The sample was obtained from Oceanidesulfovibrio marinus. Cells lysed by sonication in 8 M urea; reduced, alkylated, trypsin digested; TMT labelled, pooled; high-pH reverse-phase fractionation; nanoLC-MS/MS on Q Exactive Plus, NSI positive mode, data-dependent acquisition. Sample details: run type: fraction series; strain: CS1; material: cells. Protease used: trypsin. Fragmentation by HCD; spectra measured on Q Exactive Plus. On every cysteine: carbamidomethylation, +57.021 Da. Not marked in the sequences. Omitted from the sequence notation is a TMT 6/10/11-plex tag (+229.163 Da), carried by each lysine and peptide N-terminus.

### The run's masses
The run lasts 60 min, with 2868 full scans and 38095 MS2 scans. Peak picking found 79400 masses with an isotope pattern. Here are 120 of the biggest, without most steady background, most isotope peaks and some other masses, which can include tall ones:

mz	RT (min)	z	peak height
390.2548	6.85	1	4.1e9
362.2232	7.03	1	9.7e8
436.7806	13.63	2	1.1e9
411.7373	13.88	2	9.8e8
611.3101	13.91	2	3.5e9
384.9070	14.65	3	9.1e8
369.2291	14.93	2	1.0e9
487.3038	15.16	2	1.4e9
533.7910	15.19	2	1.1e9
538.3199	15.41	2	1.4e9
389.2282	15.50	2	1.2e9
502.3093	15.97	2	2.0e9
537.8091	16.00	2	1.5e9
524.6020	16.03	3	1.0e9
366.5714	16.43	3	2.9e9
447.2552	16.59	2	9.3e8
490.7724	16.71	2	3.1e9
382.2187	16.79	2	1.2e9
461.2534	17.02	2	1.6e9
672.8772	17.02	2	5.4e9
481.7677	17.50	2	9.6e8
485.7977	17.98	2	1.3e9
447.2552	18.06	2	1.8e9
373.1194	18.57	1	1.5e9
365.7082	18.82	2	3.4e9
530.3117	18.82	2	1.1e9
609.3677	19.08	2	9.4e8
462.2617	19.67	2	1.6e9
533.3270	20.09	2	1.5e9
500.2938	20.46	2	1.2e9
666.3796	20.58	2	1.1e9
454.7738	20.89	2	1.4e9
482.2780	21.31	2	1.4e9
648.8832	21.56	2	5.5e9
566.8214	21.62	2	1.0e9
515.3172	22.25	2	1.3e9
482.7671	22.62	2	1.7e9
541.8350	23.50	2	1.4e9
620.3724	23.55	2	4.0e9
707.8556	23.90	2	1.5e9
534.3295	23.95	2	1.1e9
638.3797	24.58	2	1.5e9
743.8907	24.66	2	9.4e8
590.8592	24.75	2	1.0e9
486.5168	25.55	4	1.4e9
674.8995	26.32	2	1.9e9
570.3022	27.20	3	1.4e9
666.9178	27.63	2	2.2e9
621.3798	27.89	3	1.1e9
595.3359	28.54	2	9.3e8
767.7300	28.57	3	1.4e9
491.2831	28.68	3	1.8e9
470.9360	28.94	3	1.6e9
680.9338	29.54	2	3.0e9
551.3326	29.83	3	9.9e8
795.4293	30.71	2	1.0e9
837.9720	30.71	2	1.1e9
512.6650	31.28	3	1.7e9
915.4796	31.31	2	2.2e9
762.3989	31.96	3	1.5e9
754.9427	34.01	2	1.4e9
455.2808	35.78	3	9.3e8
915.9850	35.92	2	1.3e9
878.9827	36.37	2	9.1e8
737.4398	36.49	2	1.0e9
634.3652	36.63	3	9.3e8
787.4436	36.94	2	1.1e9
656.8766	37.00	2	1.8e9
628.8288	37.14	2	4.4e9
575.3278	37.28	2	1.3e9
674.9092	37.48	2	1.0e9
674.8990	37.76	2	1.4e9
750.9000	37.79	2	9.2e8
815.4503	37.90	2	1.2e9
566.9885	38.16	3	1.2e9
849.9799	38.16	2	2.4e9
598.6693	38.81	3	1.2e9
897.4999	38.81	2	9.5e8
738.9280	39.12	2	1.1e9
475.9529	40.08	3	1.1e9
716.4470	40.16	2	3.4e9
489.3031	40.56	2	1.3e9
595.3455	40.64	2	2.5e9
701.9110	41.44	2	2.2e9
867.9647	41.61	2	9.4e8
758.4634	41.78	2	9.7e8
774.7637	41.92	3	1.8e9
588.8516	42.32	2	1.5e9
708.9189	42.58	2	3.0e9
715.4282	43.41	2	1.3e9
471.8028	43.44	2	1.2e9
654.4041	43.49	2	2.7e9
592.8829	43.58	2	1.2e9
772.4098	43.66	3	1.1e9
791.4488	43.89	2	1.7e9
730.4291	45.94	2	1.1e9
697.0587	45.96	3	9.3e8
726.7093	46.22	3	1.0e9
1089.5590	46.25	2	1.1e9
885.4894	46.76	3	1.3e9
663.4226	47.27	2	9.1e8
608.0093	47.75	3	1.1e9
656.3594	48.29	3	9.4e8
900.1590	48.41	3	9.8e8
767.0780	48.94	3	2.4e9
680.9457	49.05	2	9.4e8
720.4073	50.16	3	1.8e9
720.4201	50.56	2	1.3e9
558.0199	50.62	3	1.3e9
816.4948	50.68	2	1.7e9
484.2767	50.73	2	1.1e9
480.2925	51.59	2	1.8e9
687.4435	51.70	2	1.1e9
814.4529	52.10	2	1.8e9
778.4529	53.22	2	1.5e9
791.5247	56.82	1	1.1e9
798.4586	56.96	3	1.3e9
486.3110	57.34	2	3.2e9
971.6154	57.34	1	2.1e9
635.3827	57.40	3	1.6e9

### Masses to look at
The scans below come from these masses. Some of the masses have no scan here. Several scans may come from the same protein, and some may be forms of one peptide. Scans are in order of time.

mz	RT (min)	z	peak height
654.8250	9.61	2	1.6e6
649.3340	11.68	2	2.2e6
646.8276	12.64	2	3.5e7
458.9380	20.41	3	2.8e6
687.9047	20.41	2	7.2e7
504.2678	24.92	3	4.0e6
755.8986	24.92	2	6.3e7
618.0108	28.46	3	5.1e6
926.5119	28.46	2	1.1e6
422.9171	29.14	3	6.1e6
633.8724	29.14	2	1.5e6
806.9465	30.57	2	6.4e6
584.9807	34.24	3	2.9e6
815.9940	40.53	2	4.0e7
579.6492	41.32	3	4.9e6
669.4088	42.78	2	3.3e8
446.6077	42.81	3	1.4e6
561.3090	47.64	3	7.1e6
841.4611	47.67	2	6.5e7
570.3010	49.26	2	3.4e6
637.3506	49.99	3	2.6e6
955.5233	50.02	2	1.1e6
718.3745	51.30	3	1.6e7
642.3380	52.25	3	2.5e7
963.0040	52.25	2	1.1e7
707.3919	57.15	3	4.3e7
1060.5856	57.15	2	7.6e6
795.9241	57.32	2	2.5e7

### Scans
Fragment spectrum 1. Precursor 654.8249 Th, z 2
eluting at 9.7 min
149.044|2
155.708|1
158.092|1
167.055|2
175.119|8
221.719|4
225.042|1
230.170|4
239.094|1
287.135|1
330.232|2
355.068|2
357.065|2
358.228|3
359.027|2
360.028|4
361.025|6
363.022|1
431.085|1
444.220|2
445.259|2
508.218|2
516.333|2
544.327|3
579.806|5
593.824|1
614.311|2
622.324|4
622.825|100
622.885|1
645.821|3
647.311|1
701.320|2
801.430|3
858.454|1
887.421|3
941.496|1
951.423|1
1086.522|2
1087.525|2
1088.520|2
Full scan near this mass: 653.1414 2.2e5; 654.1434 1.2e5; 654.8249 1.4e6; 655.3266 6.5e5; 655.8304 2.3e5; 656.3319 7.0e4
Peptide call: QSVGAEGM[+15.9949]ER, probability 99%
Source protein: Peptidase M16 (E8L03_09480, A0ABX6NEW2)
Matched peaks:
y1-NH3	158.092
y1	175.119
intact tag	230.170
y2-NH3	287.135
a1	330.232
b1	358.228
y4-CH4SO	444.220
b2	445.259
y4	508.218
a3	516.333
b3	544.327
precursor-CH4SO++	622.825
precursor-H2O++	645.821
y7-CH4SO	701.320
b6	801.430
b7	858.454
y9-CH4SO	887.421
y9	951.423

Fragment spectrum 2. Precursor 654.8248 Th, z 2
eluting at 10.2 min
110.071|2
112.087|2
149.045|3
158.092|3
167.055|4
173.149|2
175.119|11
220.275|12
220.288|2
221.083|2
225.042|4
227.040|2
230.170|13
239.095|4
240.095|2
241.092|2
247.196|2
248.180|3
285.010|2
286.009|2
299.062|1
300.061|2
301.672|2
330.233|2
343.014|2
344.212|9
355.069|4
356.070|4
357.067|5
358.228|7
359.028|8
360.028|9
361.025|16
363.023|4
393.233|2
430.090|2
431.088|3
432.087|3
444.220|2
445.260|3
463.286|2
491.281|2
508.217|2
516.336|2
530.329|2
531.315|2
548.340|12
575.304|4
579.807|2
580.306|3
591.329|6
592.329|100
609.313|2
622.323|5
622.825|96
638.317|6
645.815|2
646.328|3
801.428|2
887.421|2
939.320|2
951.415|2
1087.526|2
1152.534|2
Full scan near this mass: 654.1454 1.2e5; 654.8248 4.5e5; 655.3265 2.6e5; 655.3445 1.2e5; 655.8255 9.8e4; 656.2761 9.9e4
The same precursor as scan 1. The peaks in common include scan 1's b1, b2, b6, y1, y4 and y9.
Peptide call: QSVGAEGM[+15.9949]ER, probability 90%
Source protein: Peptidase M16 (E8L03_09480, A0ABX6NEW2)
Matched peaks:
immonium R-NH3	112.087
y1-NH3	158.092
y1	175.119
intact tag	230.170
a1	330.233
b1	358.228
y4-CH4SO	444.220
b2	445.260
y4	508.217
a3	516.336
precursor-CH4SO++	622.825
precursor-H2O++	645.815
b6	801.428
y9-CH4SO	887.421
y9	951.415

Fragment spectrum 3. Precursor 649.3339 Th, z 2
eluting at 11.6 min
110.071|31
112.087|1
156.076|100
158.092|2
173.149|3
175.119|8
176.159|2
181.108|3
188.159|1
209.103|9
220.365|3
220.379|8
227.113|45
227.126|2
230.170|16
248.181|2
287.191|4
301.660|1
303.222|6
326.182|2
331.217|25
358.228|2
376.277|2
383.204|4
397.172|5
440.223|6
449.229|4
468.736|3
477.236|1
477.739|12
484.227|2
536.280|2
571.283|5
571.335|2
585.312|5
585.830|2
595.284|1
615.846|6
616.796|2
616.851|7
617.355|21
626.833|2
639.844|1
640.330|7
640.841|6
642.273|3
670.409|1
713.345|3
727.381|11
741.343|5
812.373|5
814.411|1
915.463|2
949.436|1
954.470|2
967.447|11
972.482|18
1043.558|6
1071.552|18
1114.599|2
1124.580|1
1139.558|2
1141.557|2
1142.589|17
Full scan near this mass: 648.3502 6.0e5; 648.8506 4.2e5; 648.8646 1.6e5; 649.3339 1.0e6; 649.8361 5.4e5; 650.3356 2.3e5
Peptide call: TPPSDSTGVAH, probability 99%
Source protein: Peptidase M16 (E8L03_09480, A0ABX6NEW2)
Matched peaks:
immonium H	110.071
y1	156.076
y2-H2O	209.103
y2	227.113
intact tag	230.170
a1	303.222
y3	326.182
b1	331.217
y4	383.204
int(PPSD)	397.172
y10++	484.227
y6	571.283
precursor-H2O++	640.330
b5	727.381
b6	814.411
b7	915.463
y10-H2O	949.436
b8-H2O	954.470
y10	967.447
b8	972.482
a9	1043.558
b9	1071.552
a10	1114.599
b10-H2O	1124.580
b10	1142.589

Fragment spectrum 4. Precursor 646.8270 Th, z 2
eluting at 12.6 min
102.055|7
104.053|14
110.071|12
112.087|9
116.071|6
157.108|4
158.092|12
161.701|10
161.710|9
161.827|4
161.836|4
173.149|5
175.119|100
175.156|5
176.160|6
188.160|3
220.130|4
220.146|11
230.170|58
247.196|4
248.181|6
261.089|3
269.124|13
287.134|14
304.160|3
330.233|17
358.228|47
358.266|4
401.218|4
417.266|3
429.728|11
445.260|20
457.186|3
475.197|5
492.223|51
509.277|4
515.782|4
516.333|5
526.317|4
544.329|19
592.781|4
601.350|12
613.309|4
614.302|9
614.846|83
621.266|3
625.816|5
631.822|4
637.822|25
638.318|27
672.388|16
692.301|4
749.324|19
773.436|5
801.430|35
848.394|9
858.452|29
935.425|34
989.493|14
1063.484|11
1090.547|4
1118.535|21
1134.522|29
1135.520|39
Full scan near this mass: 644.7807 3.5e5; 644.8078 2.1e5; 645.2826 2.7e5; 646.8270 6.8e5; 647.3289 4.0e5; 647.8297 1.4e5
Compared with scan 2, this peptide measures about 16.00 Da lighter. Shared peaks include scan 2's b1, b2, b6 and y1. Moved by the same mass: scan 2's y4 to 492.223, y9 to 935.425.
Peptide call: QSVGAEGMER, probability 99%
Source protein: Peptidase M16 (E8L03_09480, A0ABX6NEW2)
Matched peaks:
immonium E	102.055
immonium M	104.053
immonium R-NH3	112.087
y1-H2O	157.108
y1-NH3	158.092
y1	175.119
intact tag	230.170
int(ME)	261.089
y2-NH3	287.134
y2	304.160
a1	330.233
b1	358.228
a2	417.266
b2	445.260
y4-NH3	475.197
y4	492.223
a3	516.333
b3-H2O	526.317
b3	544.329
b4	601.350
y5	621.266
precursor-H2O++	637.822
precursor-NH3++	638.318
b5	672.388
y6	692.301
y7	749.324
a6	773.436
b6	801.430
y8	848.394
b7	858.452
y9	935.425
b8	989.493
b9	1118.535

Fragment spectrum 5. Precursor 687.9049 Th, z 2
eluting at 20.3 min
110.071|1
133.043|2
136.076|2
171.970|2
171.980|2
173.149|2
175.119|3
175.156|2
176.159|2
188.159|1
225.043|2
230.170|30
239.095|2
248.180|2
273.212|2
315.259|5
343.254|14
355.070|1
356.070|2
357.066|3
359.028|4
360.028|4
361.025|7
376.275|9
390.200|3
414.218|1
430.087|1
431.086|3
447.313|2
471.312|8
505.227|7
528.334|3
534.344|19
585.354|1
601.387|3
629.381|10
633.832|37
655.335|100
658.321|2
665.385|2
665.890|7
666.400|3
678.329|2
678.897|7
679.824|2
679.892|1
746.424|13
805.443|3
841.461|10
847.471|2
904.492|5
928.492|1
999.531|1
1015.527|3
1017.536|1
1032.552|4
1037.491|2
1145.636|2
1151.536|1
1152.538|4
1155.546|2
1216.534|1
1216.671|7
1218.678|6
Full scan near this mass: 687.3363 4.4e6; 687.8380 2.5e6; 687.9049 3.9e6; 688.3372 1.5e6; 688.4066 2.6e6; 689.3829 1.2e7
Peptide call: LQGTPDSAK, probability 99%
Source protein: Peptidase M16 (E8L03_09480, A0ABX6NEW2)
Matched peaks:
intact tag	230.170
a1	315.259
b1	343.254
y1	376.275
y2	447.313
b2	471.312
b3	528.334
y3	534.344
a4	601.387
b4	629.381
precursor-H2O++	678.897
y5	746.424
b6	841.461
y6	847.471
y7	904.492
b7	928.492
b8	999.531
y8-NH3	1015.527
y8	1032.552

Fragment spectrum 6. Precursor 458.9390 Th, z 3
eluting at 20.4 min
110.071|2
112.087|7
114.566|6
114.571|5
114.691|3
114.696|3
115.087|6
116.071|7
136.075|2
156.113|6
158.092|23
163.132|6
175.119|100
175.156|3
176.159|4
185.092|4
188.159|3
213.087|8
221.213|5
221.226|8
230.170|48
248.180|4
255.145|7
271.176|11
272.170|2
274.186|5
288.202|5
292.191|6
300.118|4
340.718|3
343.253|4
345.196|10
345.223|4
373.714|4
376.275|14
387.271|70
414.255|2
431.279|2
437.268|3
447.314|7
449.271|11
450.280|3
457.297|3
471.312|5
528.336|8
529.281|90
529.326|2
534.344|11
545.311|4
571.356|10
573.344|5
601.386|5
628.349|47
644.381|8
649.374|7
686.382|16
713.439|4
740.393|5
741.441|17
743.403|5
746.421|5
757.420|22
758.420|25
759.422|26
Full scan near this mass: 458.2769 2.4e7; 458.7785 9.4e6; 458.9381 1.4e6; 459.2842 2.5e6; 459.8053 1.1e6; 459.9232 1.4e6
The same neutral mass as scan 5, at another charge and at about the same time. Recurring here: scan 5's b1, b2, b3, y1, y2, y3 and y5.
Peptide call: LQGTPDSAK, probability 90%
Source protein: Peptidase M16 (E8L03_09480, A0ABX6NEW2)
Matched peaks:
intact tag	230.170
b1	343.253
y5++	373.714
y1	376.275
y2	447.314
b2	471.312
b3	528.336
y3	534.344
y4	649.374
y5	746.421

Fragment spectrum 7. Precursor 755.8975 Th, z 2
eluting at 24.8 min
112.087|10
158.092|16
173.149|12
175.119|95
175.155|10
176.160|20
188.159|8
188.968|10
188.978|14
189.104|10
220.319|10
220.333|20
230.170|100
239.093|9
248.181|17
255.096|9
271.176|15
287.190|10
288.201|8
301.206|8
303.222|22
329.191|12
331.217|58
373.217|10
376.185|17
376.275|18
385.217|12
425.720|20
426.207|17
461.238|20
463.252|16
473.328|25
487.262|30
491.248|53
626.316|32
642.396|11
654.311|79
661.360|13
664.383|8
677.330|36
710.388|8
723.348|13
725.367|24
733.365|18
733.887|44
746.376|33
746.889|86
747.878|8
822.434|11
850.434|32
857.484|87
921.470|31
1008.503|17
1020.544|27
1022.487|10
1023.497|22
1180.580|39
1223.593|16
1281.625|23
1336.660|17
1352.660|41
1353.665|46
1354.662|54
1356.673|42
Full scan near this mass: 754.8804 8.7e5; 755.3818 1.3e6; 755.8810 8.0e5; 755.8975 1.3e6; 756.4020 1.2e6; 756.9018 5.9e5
Peptide call: TCYPVASTNLR, probability 99%
Source protein: Peptidase M16 (E8L03_09480, A0ABX6NEW2)
Matched peaks:
immonium R-NH3	112.087
y1-NH3	158.092
y1	175.119
intact tag	230.170
y2-NH3	271.176
y2	288.201
a1	303.222
b1	331.217
y3-NH3	385.217
a2	463.252
b2	491.248
a3	626.316
b3	654.311
y6	661.360
precursor-H2O++	746.889
a5	822.434
b5	850.434
y8	857.484
b6	921.470
b7	1008.503
y9	1020.544
y10	1180.580
b9	1223.593

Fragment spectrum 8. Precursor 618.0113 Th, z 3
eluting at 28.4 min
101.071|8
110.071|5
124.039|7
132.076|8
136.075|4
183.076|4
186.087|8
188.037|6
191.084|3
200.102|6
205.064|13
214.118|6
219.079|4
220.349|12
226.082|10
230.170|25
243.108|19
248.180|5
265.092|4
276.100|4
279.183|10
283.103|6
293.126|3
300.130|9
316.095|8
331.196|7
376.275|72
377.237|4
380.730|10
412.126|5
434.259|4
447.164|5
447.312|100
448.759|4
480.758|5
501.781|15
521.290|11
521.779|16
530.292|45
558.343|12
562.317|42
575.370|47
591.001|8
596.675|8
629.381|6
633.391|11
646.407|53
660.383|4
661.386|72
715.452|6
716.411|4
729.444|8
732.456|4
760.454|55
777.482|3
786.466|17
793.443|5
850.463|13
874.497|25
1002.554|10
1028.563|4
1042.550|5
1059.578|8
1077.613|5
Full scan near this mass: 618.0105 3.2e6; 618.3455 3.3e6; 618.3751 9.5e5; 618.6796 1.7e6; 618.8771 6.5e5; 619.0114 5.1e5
Peptide call: FGQVVNQGM[+15.9949]AQAK, probability 99%
Source protein: Peptidase M16 (E8L03_09480, A0ABX6NEW2)
Matched peaks:
immonium Q	101.071
int(GQ)	186.087
int(M[+15.9949]A-CO)	191.084
int(AQ)	200.102
int(GM[+15.9949])	205.064
int(VN)	214.118
int(M[+15.9949]A)	219.079
intact tag	230.170
int(NQ)	243.108
int(GM[+15.9949]A)	276.100
int(NQG)	300.130
y1	376.275
b1	377.237
b2	434.259
int(NQGM[+15.9949])	447.164
y2	447.312
y3-NH3	558.343
b3	562.317
y3	575.370
precursor-CH4SO+++	596.675
y4-NH3	629.381
a4	633.391
y4	646.407
b4	661.386
y5-CH4SO	729.444
a5	732.456
b5	760.454
y6-CH4SO	786.466
y5	793.443
y6	850.463
b6	874.497
b7	1002.554
y8-CH4SO	1028.563
b8-NH3	1042.550
b8	1059.578

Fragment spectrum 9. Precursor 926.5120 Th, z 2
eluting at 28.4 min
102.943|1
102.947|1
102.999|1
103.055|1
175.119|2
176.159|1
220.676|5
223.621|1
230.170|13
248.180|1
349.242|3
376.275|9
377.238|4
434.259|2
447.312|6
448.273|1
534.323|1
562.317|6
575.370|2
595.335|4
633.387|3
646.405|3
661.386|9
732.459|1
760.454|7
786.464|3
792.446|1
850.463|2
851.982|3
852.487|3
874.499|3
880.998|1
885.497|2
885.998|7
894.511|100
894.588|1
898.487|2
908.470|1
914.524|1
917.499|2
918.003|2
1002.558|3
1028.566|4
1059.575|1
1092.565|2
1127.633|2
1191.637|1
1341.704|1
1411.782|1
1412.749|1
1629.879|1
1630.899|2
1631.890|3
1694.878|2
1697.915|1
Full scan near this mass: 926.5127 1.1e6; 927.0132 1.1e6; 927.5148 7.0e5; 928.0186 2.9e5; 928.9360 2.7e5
The same neutral mass as scan 8, at another charge and at about the same time. Shared peaks include that scan's b6, b7, b8, y1, y2, y3, y4 and y6.
Peptide call: FGQVVNQGM[+15.9949]AQAK, probability 99%
Source protein: Peptidase M16 (E8L03_09480, A0ABX6NEW2)
Matched peaks:
intact tag	230.170
a1	349.242
y1	376.275
b1	377.238
b2	434.259
y2	447.312
a3	534.323
b3	562.317
y3	575.370
a4	633.387
y4	646.405
b4	661.386
a5	732.459
b5	760.454
y6-CH4SO	786.464
y6	850.463
b6	874.499
precursor-CH4SO++	894.511
y7-CH4SO	914.524
precursor-H2O++	917.499
precursor-NH3++	918.003
b7	1002.558
y8-CH4SO	1028.566
b8	1059.575
y8	1092.565
y9-CH4SO	1127.633
y9	1191.637
b11-CH4SO	1341.704
y12-CH4SO	1411.782
b12-CH4SO	1412.749

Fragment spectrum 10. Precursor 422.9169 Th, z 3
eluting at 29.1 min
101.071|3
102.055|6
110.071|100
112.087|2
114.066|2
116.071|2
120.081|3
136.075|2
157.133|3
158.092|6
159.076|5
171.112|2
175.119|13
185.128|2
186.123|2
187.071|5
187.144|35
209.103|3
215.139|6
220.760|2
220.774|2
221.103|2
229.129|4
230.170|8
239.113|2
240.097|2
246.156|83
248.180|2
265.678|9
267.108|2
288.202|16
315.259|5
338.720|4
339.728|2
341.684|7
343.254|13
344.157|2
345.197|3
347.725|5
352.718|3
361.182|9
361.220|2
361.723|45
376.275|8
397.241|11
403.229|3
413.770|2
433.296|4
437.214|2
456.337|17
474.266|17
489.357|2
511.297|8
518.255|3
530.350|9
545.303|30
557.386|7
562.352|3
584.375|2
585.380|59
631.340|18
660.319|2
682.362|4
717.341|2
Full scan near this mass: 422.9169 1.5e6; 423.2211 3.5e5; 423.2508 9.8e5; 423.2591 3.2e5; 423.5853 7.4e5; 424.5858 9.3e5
Peptide call: ILEHALDAR, probability 99%
Source protein: Peptidase M16 (E8L03_09480, A0ABX6NEW2)
Matched peaks:
immonium E	102.055
immonium H	110.071
immonium R-NH3	112.087
int(AL-CO)	157.133
y1-NH3	158.092
int(DA-CO)	159.076
y1	175.119
int(AL)	185.128
int(DA)	187.071
int(HA)	209.103
y2-NH3	229.129
intact tag	230.170
int(EH-CO)	239.113
y2	246.156
int(EH)	267.108
a1	315.259
y6++	341.684
b1	343.254
y3-NH3	344.157
b4-H2O++	352.718
y3	361.182
b4++	361.723
b5++	397.241
int(HALD)	437.214
b2	456.337
y4	474.266
b7++	511.297
y5	545.303
a3	557.386
b3	585.380
y6	682.362

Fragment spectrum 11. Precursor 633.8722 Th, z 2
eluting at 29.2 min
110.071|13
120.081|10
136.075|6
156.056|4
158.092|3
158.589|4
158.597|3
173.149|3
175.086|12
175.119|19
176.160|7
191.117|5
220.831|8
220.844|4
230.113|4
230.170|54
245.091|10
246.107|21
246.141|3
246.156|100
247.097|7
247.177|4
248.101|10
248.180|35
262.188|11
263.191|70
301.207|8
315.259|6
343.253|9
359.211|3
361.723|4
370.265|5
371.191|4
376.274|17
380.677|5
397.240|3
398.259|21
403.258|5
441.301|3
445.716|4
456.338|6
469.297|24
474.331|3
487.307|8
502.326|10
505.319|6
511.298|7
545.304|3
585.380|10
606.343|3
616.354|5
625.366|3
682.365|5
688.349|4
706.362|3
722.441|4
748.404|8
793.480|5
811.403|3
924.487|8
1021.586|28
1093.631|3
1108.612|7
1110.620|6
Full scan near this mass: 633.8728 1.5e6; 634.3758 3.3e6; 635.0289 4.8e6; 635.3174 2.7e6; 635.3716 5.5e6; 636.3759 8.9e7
The same neutral mass as scan 10, at another charge and at about the same time. Shared peaks include that scan's b3, b4++, b5++, b7++, y1, y2, y5 and y6.
Peptide call: ILEHALDAR, probability 99%
Source protein: Peptidase M16 (E8L03_09480, A0ABX6NEW2)
Matched peaks:
immonium H	110.071
y1-NH3	158.092
y1	175.119
intact tag	230.170
y2	246.156
a1	315.259
b1	343.253
b4++	361.723
int(ALDA)	371.191
b5++	397.240
b2	456.338
b7++	511.298
y5	545.304
b3	585.380
y6	682.365
b4	722.441
b5	793.480
y7	811.403
y8	924.487
b7	1021.586

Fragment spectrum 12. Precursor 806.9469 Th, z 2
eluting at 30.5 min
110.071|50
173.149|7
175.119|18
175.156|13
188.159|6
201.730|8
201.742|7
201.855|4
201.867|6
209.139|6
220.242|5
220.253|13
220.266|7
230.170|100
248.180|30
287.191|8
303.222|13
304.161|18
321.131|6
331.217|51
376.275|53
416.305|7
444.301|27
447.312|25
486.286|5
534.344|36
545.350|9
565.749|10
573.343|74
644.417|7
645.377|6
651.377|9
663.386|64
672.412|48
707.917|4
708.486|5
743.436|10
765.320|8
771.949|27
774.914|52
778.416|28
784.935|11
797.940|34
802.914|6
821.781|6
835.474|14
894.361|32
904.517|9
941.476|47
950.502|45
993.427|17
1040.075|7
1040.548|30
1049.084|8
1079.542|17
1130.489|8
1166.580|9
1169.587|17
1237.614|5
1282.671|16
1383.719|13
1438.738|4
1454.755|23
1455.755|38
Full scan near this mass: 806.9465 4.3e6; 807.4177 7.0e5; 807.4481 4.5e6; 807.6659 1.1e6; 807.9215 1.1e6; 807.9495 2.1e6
Peptide call: TLEVYDESAK, probability 99%
Source protein: Peptidase M16 (E8L03_09480, A0ABX6NEW2)
Matched peaks:
intact tag	230.170
a1	303.222
b1	331.217
y1	376.275
a2	416.305
b2	444.301
y2	447.312
y3	534.344
a3	545.350
b3	573.343
a4	644.417
y4-H2O	645.377
y4	663.386
b4	672.412
y5	778.416
precursor-H2O++	797.940
b5	835.474
y6	941.476
b6	950.502
y7	1040.548
b7	1079.542
b8	1166.580
y8	1169.587
b9	1237.614
y9	1282.671

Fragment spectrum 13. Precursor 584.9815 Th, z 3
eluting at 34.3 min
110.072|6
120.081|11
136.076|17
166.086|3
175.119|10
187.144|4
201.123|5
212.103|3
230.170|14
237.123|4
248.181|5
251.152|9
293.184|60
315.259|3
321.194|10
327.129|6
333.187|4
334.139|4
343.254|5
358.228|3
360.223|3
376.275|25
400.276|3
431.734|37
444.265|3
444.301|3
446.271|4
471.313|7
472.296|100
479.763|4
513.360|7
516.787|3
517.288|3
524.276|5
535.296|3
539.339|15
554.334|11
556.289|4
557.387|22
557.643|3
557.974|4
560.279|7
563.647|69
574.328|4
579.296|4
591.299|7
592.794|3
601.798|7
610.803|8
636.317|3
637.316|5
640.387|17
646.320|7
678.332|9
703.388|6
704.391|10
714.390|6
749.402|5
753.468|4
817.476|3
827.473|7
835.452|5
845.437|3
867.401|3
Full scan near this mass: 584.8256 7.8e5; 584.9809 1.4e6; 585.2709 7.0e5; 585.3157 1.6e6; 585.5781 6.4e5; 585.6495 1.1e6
Peptide call: RDFVDLGM[+15.9949]QIASR, probability 90%
Source protein: Peptidase M16 (E8L03_09480, A0ABX6NEW2)
Matched peaks:
immonium F	120.081
y1	175.119
intact tag	230.170
b2++	251.152
y3	333.187
b5++	431.734
y4	446.271
b6-NH3++	479.763
b7++	516.787
b7++ 13C	517.288
precursor-CH4SO+++	563.647
y5	574.328
y7-CH4SO	714.390
y8-CH4SO	827.473
b5-NH3	845.437

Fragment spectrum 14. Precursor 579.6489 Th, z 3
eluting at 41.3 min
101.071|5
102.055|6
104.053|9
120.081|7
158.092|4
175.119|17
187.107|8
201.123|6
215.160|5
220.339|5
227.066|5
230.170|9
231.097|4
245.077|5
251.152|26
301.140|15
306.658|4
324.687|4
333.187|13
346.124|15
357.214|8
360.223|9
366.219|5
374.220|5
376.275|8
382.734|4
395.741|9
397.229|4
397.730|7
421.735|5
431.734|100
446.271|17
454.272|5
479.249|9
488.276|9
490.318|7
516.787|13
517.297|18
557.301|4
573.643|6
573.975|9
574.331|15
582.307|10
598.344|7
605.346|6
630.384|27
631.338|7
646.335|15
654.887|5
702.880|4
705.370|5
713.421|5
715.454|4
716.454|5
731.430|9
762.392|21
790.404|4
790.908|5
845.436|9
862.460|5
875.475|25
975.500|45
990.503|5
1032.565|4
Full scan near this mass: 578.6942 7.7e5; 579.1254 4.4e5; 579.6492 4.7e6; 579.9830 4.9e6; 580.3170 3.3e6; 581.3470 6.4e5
Compared with scan 13, this peptide measures about 16.00 Da lighter. Recurring here: scan 13's b2++, b5++, b7++, y1, y3, y4 and y5.
Peptide call: RDFVDLGMQIASR, probability 99%
Source protein: Peptidase M16 (E8L03_09480, A0ABX6NEW2)
Matched peaks:
immonium Q	101.071
immonium M	104.053
immonium F	120.081
y1-NH3	158.092
y1	175.119
intact tag	230.170
b2++	251.152
b3++	324.687
y3	333.187
b4++	374.220
b5++	431.734
y4	446.271
b6++	488.276
b7++	516.787
y5-NH3	557.301
precursor-H2O+++	573.643
precursor-NH3+++	573.975
y5	574.331
b8++	582.307
b3-NH3	631.338
b9++	646.335
b10++	702.880
y6	705.370
y7	762.392
b5-NH3	845.436
b5	862.460
y8	875.475
y9	990.503
b7	1032.565

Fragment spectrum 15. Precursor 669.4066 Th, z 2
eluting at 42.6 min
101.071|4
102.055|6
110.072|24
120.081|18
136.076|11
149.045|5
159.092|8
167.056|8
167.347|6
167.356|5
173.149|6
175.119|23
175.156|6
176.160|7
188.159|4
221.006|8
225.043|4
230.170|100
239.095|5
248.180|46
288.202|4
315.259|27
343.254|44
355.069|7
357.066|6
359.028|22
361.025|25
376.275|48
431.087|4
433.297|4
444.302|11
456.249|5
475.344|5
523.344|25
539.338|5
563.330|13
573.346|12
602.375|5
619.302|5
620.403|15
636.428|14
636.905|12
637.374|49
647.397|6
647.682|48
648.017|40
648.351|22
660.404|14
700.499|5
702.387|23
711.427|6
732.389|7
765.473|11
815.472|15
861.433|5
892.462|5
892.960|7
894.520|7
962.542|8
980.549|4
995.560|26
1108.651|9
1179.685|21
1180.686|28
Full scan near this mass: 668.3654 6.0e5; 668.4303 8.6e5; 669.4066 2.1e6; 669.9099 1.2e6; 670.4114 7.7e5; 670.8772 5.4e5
Peptide call: LTEEIFK, probability 99%
Source protein: Peptidase M16 (E8L03_09480, A0ABX6NEW2)
Matched peaks:
immonium E	102.055
immonium F	120.081
intact tag	230.170
a1	315.259
b1	343.254
y1	376.275
b2	444.302
y2	523.344
b3	573.346
y3	636.428
precursor-H2O++	660.404
b4	702.387
y4	765.473
b5	815.472
y5	894.520
b6	962.542
y6	995.560

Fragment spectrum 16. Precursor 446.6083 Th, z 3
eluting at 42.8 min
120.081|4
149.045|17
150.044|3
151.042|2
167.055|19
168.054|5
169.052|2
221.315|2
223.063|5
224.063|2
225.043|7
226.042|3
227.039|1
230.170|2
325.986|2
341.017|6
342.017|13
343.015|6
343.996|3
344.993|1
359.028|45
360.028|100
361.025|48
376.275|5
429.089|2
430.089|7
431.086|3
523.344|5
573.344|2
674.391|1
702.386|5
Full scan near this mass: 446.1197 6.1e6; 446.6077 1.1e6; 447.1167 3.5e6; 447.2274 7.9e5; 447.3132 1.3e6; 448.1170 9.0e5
Same neutral mass as scan 15, in a different charge state and at about the same time. Shared peaks include that scan's b3, b4, y1 and y2.
Peptide call: LTEEIFK, probability 90%
Source protein: Peptidase M16 (E8L03_09480, A0ABX6NEW2)
Matched peaks:
immonium F	120.081
intact tag	230.170
y1	376.275
y2	523.344
b3	573.344
a4	674.391
b4	702.386

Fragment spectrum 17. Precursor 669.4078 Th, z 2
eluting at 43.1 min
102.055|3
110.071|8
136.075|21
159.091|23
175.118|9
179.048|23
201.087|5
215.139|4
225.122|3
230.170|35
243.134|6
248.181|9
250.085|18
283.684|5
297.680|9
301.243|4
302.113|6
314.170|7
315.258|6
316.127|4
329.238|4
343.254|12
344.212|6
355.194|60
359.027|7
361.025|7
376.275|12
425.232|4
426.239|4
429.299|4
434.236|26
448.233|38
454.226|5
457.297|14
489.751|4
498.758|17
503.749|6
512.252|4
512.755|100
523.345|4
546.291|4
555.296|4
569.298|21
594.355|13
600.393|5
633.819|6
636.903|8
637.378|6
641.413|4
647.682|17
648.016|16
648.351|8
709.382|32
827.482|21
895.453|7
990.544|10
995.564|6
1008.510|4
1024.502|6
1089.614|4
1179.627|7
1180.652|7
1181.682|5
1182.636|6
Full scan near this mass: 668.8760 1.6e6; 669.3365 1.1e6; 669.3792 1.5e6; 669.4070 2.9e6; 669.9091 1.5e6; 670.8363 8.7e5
The same precursor as scan 15. The peaks in common include scan 15's b1, y1, y2 and y6.
Peptide call: LTEEIFK, probability 90%
Source protein: Peptidase M16 (E8L03_09480, A0ABX6NEW2)
Matched peaks:
immonium E	102.055
intact tag	230.170
a1	315.258
b1	343.254
y1	376.275
y2	523.345
y6	995.564

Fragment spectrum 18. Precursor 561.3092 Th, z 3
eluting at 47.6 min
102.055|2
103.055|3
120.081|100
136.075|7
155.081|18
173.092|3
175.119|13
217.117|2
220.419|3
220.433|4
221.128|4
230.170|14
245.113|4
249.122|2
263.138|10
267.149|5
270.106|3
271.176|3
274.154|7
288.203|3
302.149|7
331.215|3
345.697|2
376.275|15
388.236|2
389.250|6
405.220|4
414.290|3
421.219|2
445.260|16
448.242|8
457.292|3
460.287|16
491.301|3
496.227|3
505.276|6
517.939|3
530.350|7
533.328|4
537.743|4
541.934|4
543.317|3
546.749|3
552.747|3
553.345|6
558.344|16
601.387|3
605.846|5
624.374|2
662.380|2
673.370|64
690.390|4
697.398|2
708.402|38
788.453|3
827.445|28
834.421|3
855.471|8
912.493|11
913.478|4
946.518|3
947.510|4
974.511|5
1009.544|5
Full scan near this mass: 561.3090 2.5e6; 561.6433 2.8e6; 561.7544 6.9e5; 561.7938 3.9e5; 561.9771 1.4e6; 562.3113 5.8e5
Peptide call: TGGIDPGFFTATIR, probability 99%
Source protein: Peptidase M16 (E8L03_09480, A0ABX6NEW2)
Matched peaks:
immonium F	120.081
int(PG)	155.081
int(TA)	173.092
y1	175.119
int(FT-CO)	221.128
intact tag	230.170
int(FT)	249.122
int(DPG)	270.106
y2-NH3	271.176
y2	288.203
int(PGF)	302.149
b1	331.215
y6-H2O++	345.697
b2	388.236
y3	389.250
b3	445.260
y4	460.287
y9++	505.276
a4	530.350
b4	558.344
b5	673.370
y6-H2O	690.390
y6	708.402
b7	827.445
y7	855.471
y8	912.493
a8	946.518
b8	974.511
y9	1009.544

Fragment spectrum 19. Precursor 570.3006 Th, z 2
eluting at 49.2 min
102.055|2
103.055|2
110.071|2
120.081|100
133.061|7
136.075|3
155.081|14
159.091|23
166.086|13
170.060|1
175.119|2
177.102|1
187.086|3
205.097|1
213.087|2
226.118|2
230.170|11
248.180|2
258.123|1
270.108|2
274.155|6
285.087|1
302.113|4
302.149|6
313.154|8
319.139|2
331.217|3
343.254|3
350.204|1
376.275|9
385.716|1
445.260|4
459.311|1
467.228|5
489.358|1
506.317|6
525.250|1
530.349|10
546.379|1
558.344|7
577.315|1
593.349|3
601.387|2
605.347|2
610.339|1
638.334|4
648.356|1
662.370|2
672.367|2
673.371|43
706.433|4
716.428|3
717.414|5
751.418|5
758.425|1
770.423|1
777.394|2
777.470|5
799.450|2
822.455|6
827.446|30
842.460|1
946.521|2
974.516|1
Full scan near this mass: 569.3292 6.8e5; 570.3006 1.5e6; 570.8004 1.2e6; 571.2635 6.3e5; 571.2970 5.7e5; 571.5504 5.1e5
Relative to scan 18, the neutral mass is about 542.32 Da lighter. Shared peaks include that scan's b1, b3, b4, b5, b7 and b8. Moved by the same mass: scan 18's y6 to 166.086 (y1 here), y7 to 313.154 (y2 here), y9 to 467.228 (y4 here).
Peptide call: TGGIDPGFF, probability 99%
Source protein: Peptidase M16 (E8L03_09480, A0ABX6NEW2)
Matched peaks:
immonium F	120.081
int(PG)	155.081
y1	166.086
int(GF-CO)	177.102
int(GF)	205.097
int(DP)	213.087
intact tag	230.170
int(DPG)	270.108
int(PGF)	302.149
y2	313.154
b1	331.217
b3	445.260
y4	467.228
a4	530.349
b4	558.344
b5	673.371
b6	770.423
a7	799.450
b7	827.446
a8	946.521
b8	974.516

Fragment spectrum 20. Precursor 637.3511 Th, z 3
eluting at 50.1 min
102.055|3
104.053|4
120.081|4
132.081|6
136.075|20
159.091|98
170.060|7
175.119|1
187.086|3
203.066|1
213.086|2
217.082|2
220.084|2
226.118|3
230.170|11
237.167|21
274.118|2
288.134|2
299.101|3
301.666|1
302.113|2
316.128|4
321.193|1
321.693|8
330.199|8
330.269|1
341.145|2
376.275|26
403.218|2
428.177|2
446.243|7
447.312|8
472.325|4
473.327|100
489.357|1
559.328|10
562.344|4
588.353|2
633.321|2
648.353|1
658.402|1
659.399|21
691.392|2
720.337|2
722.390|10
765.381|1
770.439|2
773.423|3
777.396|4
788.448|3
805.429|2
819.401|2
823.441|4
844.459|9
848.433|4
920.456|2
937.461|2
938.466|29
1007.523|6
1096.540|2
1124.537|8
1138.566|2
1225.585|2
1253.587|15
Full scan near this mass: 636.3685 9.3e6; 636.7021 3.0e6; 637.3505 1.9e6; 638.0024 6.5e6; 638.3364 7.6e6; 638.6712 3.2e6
Peptide call: ISDLDAYMLPDAK, probability 99%
Source protein: Peptidase M16 (E8L03_09480, A0ABX6NEW2)
Matched peaks:
immonium M	104.053
immonium Y	136.075
intact tag	230.170
y4-H2O++	321.193
y4++	330.199
y1	376.275
y2	447.312
y3	562.344
b4	658.402
b5	773.423
b6	844.459
b7	1007.523
b8	1138.566

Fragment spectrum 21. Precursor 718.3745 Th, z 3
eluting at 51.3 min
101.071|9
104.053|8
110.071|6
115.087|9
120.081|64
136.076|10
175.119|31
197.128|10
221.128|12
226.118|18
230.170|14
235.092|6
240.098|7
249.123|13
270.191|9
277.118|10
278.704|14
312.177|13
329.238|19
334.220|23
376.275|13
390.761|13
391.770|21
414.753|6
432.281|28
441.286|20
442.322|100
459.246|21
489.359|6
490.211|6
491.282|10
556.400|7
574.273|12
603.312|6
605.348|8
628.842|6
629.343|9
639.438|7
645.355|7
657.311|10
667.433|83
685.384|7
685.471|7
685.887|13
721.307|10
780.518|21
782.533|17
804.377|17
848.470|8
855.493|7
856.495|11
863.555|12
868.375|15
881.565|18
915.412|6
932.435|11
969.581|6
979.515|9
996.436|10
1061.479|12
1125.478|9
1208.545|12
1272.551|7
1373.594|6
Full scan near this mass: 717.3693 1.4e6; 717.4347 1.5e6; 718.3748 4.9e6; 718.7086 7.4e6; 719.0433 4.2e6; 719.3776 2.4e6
Peptide call: VIPQLTFEQFM[+15.9949]DFHR, probability 99%
Source protein: Peptidase M16 (E8L03_09480, A0ABX6NEW2)
Matched peaks:
immonium Q	101.071
immonium M	104.053
immonium H	110.071
immonium F	120.081
y1	175.119
int(TF-CO)	221.128
int(PQ)	226.118
intact tag	230.170
int(TF)	249.123
int(FE)	277.118
y2	312.177
b1	329.238
b2	442.322
y3	459.246
y7-NH3++	490.211
y4	574.273
a4	639.438
y5-CH4SO	657.311
b4	667.433
y5	721.307
b5	780.518
y6-CH4SO	804.377
b6-H2O	863.555
y6	868.375
b6	881.565
y7-CH4SO	932.435
y7	996.436
y8-CH4SO	1061.479
y8	1125.478
y9-CH4SO	1208.545
y9	1272.551
y10	1373.594

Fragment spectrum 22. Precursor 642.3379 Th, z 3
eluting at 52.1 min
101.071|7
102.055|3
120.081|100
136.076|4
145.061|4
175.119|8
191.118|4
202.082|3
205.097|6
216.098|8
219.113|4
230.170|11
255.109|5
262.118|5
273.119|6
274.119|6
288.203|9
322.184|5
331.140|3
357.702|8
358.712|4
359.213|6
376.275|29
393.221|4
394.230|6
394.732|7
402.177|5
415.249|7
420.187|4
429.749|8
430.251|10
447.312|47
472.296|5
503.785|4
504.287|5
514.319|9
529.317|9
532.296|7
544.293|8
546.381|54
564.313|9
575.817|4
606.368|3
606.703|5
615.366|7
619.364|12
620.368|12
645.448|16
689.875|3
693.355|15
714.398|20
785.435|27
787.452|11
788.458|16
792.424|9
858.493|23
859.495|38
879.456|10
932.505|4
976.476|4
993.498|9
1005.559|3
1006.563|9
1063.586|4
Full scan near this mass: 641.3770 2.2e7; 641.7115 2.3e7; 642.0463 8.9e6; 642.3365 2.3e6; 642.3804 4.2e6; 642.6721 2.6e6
Peptide call: NAVEAAFNSVEFELR, probability 99%
Source protein: Peptidase M16 (E8L03_09480, A0ABX6NEW2)
Matched peaks:
immonium E	102.055
immonium F	120.081
y1	175.119
intact tag	230.170
y2	288.203
b2	415.249
int(AFNS)	420.187
b3	514.319
y4	564.313
y5	693.355
b5	714.398
b6	785.435
y6	792.424
y7	879.456
b7	932.505
y8-NH3	976.476
y8	993.498
Apparently also in the isolation window: LEFPAAFGSQVVAK/3 at m/z 641.38, with y1 376.275, y2 447.312, b2 472.296, y3 546.381, b3 619.364, y4 645.448, b5 787.452, b6 858.493, b7 1005.559

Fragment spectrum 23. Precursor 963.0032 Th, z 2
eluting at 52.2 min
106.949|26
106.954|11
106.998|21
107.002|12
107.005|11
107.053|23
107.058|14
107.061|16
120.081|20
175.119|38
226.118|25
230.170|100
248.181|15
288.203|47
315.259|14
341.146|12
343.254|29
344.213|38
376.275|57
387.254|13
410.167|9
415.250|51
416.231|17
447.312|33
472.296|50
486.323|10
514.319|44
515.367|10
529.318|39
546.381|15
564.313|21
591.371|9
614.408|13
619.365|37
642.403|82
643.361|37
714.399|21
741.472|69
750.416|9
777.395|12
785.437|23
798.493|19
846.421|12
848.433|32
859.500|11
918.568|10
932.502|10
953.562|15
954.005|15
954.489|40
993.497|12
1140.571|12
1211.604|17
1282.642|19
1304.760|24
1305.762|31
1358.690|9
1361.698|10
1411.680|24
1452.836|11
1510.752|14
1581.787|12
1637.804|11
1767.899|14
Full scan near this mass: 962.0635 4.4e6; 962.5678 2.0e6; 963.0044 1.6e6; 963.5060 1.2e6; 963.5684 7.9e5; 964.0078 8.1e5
Same neutral mass as scan 22, in a different charge state and at about the same time. Recurring here: scan 22's b3, b5, b6, b7, y1, y2, y4 and y8.
Peptide call: NAVEAAFNSVEFELR, probability 99%
Source protein: Peptidase M16 (E8L03_09480, A0ABX6NEW2)
Matched peaks:
immonium F	120.081
y1	175.119
intact tag	230.170
y2	288.203
b1	344.213
a2	387.254
b2	415.250
a3	486.323
b3	514.319
y4	564.313
b4	643.361
b5	714.399
b6	785.437
b7	932.502
precursor-H2O++	954.005
precursor-NH3++	954.489
y8	993.497
y9	1140.571
y10	1211.604
y11	1282.642
b11	1361.698
y12	1411.680
y13	1510.752
y14	1581.787
b13	1637.804

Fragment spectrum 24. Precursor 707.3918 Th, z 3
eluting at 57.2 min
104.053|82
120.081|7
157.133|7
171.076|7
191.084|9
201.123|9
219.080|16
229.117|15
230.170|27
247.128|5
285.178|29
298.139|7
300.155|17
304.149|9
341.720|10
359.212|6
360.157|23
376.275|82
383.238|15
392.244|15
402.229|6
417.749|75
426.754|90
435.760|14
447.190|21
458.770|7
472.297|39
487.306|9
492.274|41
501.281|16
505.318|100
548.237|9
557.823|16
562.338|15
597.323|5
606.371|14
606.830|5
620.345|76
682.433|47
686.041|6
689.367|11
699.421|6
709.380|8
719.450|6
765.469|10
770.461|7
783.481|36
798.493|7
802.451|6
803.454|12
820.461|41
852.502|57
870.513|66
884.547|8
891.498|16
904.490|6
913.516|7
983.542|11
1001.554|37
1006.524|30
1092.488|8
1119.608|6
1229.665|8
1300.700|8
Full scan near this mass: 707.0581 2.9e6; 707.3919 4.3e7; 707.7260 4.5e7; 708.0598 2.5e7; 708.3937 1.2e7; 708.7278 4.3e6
Peptide call: ELPLTSMLDALSDEK, probability 99%
Source protein: Peptidase M16 (E8L03_09480, A0ABX6NEW2)
Matched peaks:
immonium M	104.053
int(SM-CO)	191.084
int(LS)	201.123
int(SM)	219.080
int(LD)	229.117
intact tag	230.170
int(LDA)	300.155
b1	359.212
int(MLD)	360.157
y1	376.275
int(SMLD)	447.190
b2	472.297
y2-H2O	487.306
y2	505.318
y3	620.345
b4	682.433
y4-H2O	689.367
b5-H2O	765.469
b5	783.481
y5-H2O	802.451
y5	820.461
b6-H2O	852.502
b6	870.513
y6	891.498
b7-H2O	983.542
b7	1001.554
y7	1006.524
y8	1119.608
b9	1229.665
b10	1300.700

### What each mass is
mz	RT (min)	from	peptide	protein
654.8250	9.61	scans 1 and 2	QSVGAEGM[+15.9949]ER	Peptidase M16 (A0ABX6NEW2)
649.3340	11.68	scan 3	TPPSDSTGVAH	Peptidase M16 (A0ABX6NEW2)
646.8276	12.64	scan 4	QSVGAEGMER	Peptidase M16 (A0ABX6NEW2)
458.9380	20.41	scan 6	LQGTPDSAK	Peptidase M16 (A0ABX6NEW2)
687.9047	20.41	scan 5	LQGTPDSAK	Peptidase M16 (A0ABX6NEW2)
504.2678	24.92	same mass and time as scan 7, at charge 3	TCYPVASTNLR	Peptidase M16 (A0ABX6NEW2)
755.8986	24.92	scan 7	TCYPVASTNLR	Peptidase M16 (A0ABX6NEW2)
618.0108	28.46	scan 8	FGQVVNQGM[+15.9949]AQAK	Peptidase M16 (A0ABX6NEW2)
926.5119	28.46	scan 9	FGQVVNQGM[+15.9949]AQAK	Peptidase M16 (A0ABX6NEW2)
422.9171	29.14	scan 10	ILEHALDAR	Peptidase M16 (A0ABX6NEW2)
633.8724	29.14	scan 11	ILEHALDAR	Peptidase M16 (A0ABX6NEW2)
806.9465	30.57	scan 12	TLEVYDESAK	Peptidase M16 (A0ABX6NEW2)
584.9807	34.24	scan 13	RDFVDLGM[+15.9949]QIASR	Peptidase M16 (A0ABX6NEW2)
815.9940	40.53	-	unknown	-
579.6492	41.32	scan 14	RDFVDLGMQIASR	Peptidase M16 (A0ABX6NEW2)
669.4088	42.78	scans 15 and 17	LTEEIFK	Peptidase M16 (A0ABX6NEW2)
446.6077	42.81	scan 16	LTEEIFK	Peptidase M16 (A0ABX6NEW2)
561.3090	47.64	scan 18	TGGIDPGFFTATIR	Peptidase M16 (A0ABX6NEW2)
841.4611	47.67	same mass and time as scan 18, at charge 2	TGGIDPGFFTATIR	Peptidase M16 (A0ABX6NEW2)
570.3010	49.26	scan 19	TGGIDPGFF	Peptidase M16 (A0ABX6NEW2)
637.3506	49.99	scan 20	ISDLDAYMLPDAK	Peptidase M16 (A0ABX6NEW2)
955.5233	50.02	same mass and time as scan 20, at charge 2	ISDLDAYMLPDAK	Peptidase M16 (A0ABX6NEW2)
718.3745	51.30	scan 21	VIPQLTFEQFM[+15.9949]DFHR	Peptidase M16 (A0ABX6NEW2)
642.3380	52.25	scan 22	NAVEAAFNSVEFELR	Peptidase M16 (A0ABX6NEW2)
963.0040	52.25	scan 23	NAVEAAFNSVEFELR	Peptidase M16 (A0ABX6NEW2)
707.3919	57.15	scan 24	ELPLTSMLDALSDEK	Peptidase M16 (A0ABX6NEW2)
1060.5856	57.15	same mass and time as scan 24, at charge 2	ELPLTSMLDALSDEK	Peptidase M16 (A0ABX6NEW2)
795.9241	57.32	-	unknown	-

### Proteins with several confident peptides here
- Scans 1, 2, 3, 4, 5, 6, 7, 8, 9, 10, 11, 12, 13, 14, 15, 16, 17, 18, 19, 20, 21, 22, 23 and 24: 15 peptides of Peptidase M16 (E8L03_09480, A0ABX6NEW2). These scans cover residues 54-64, 104-114, 132-138, 198-212, 380-394, 487-496, 507-515, 547-555, 592-618, 756-770, 872-881, 901-913 and 948-960 of its 985 residues.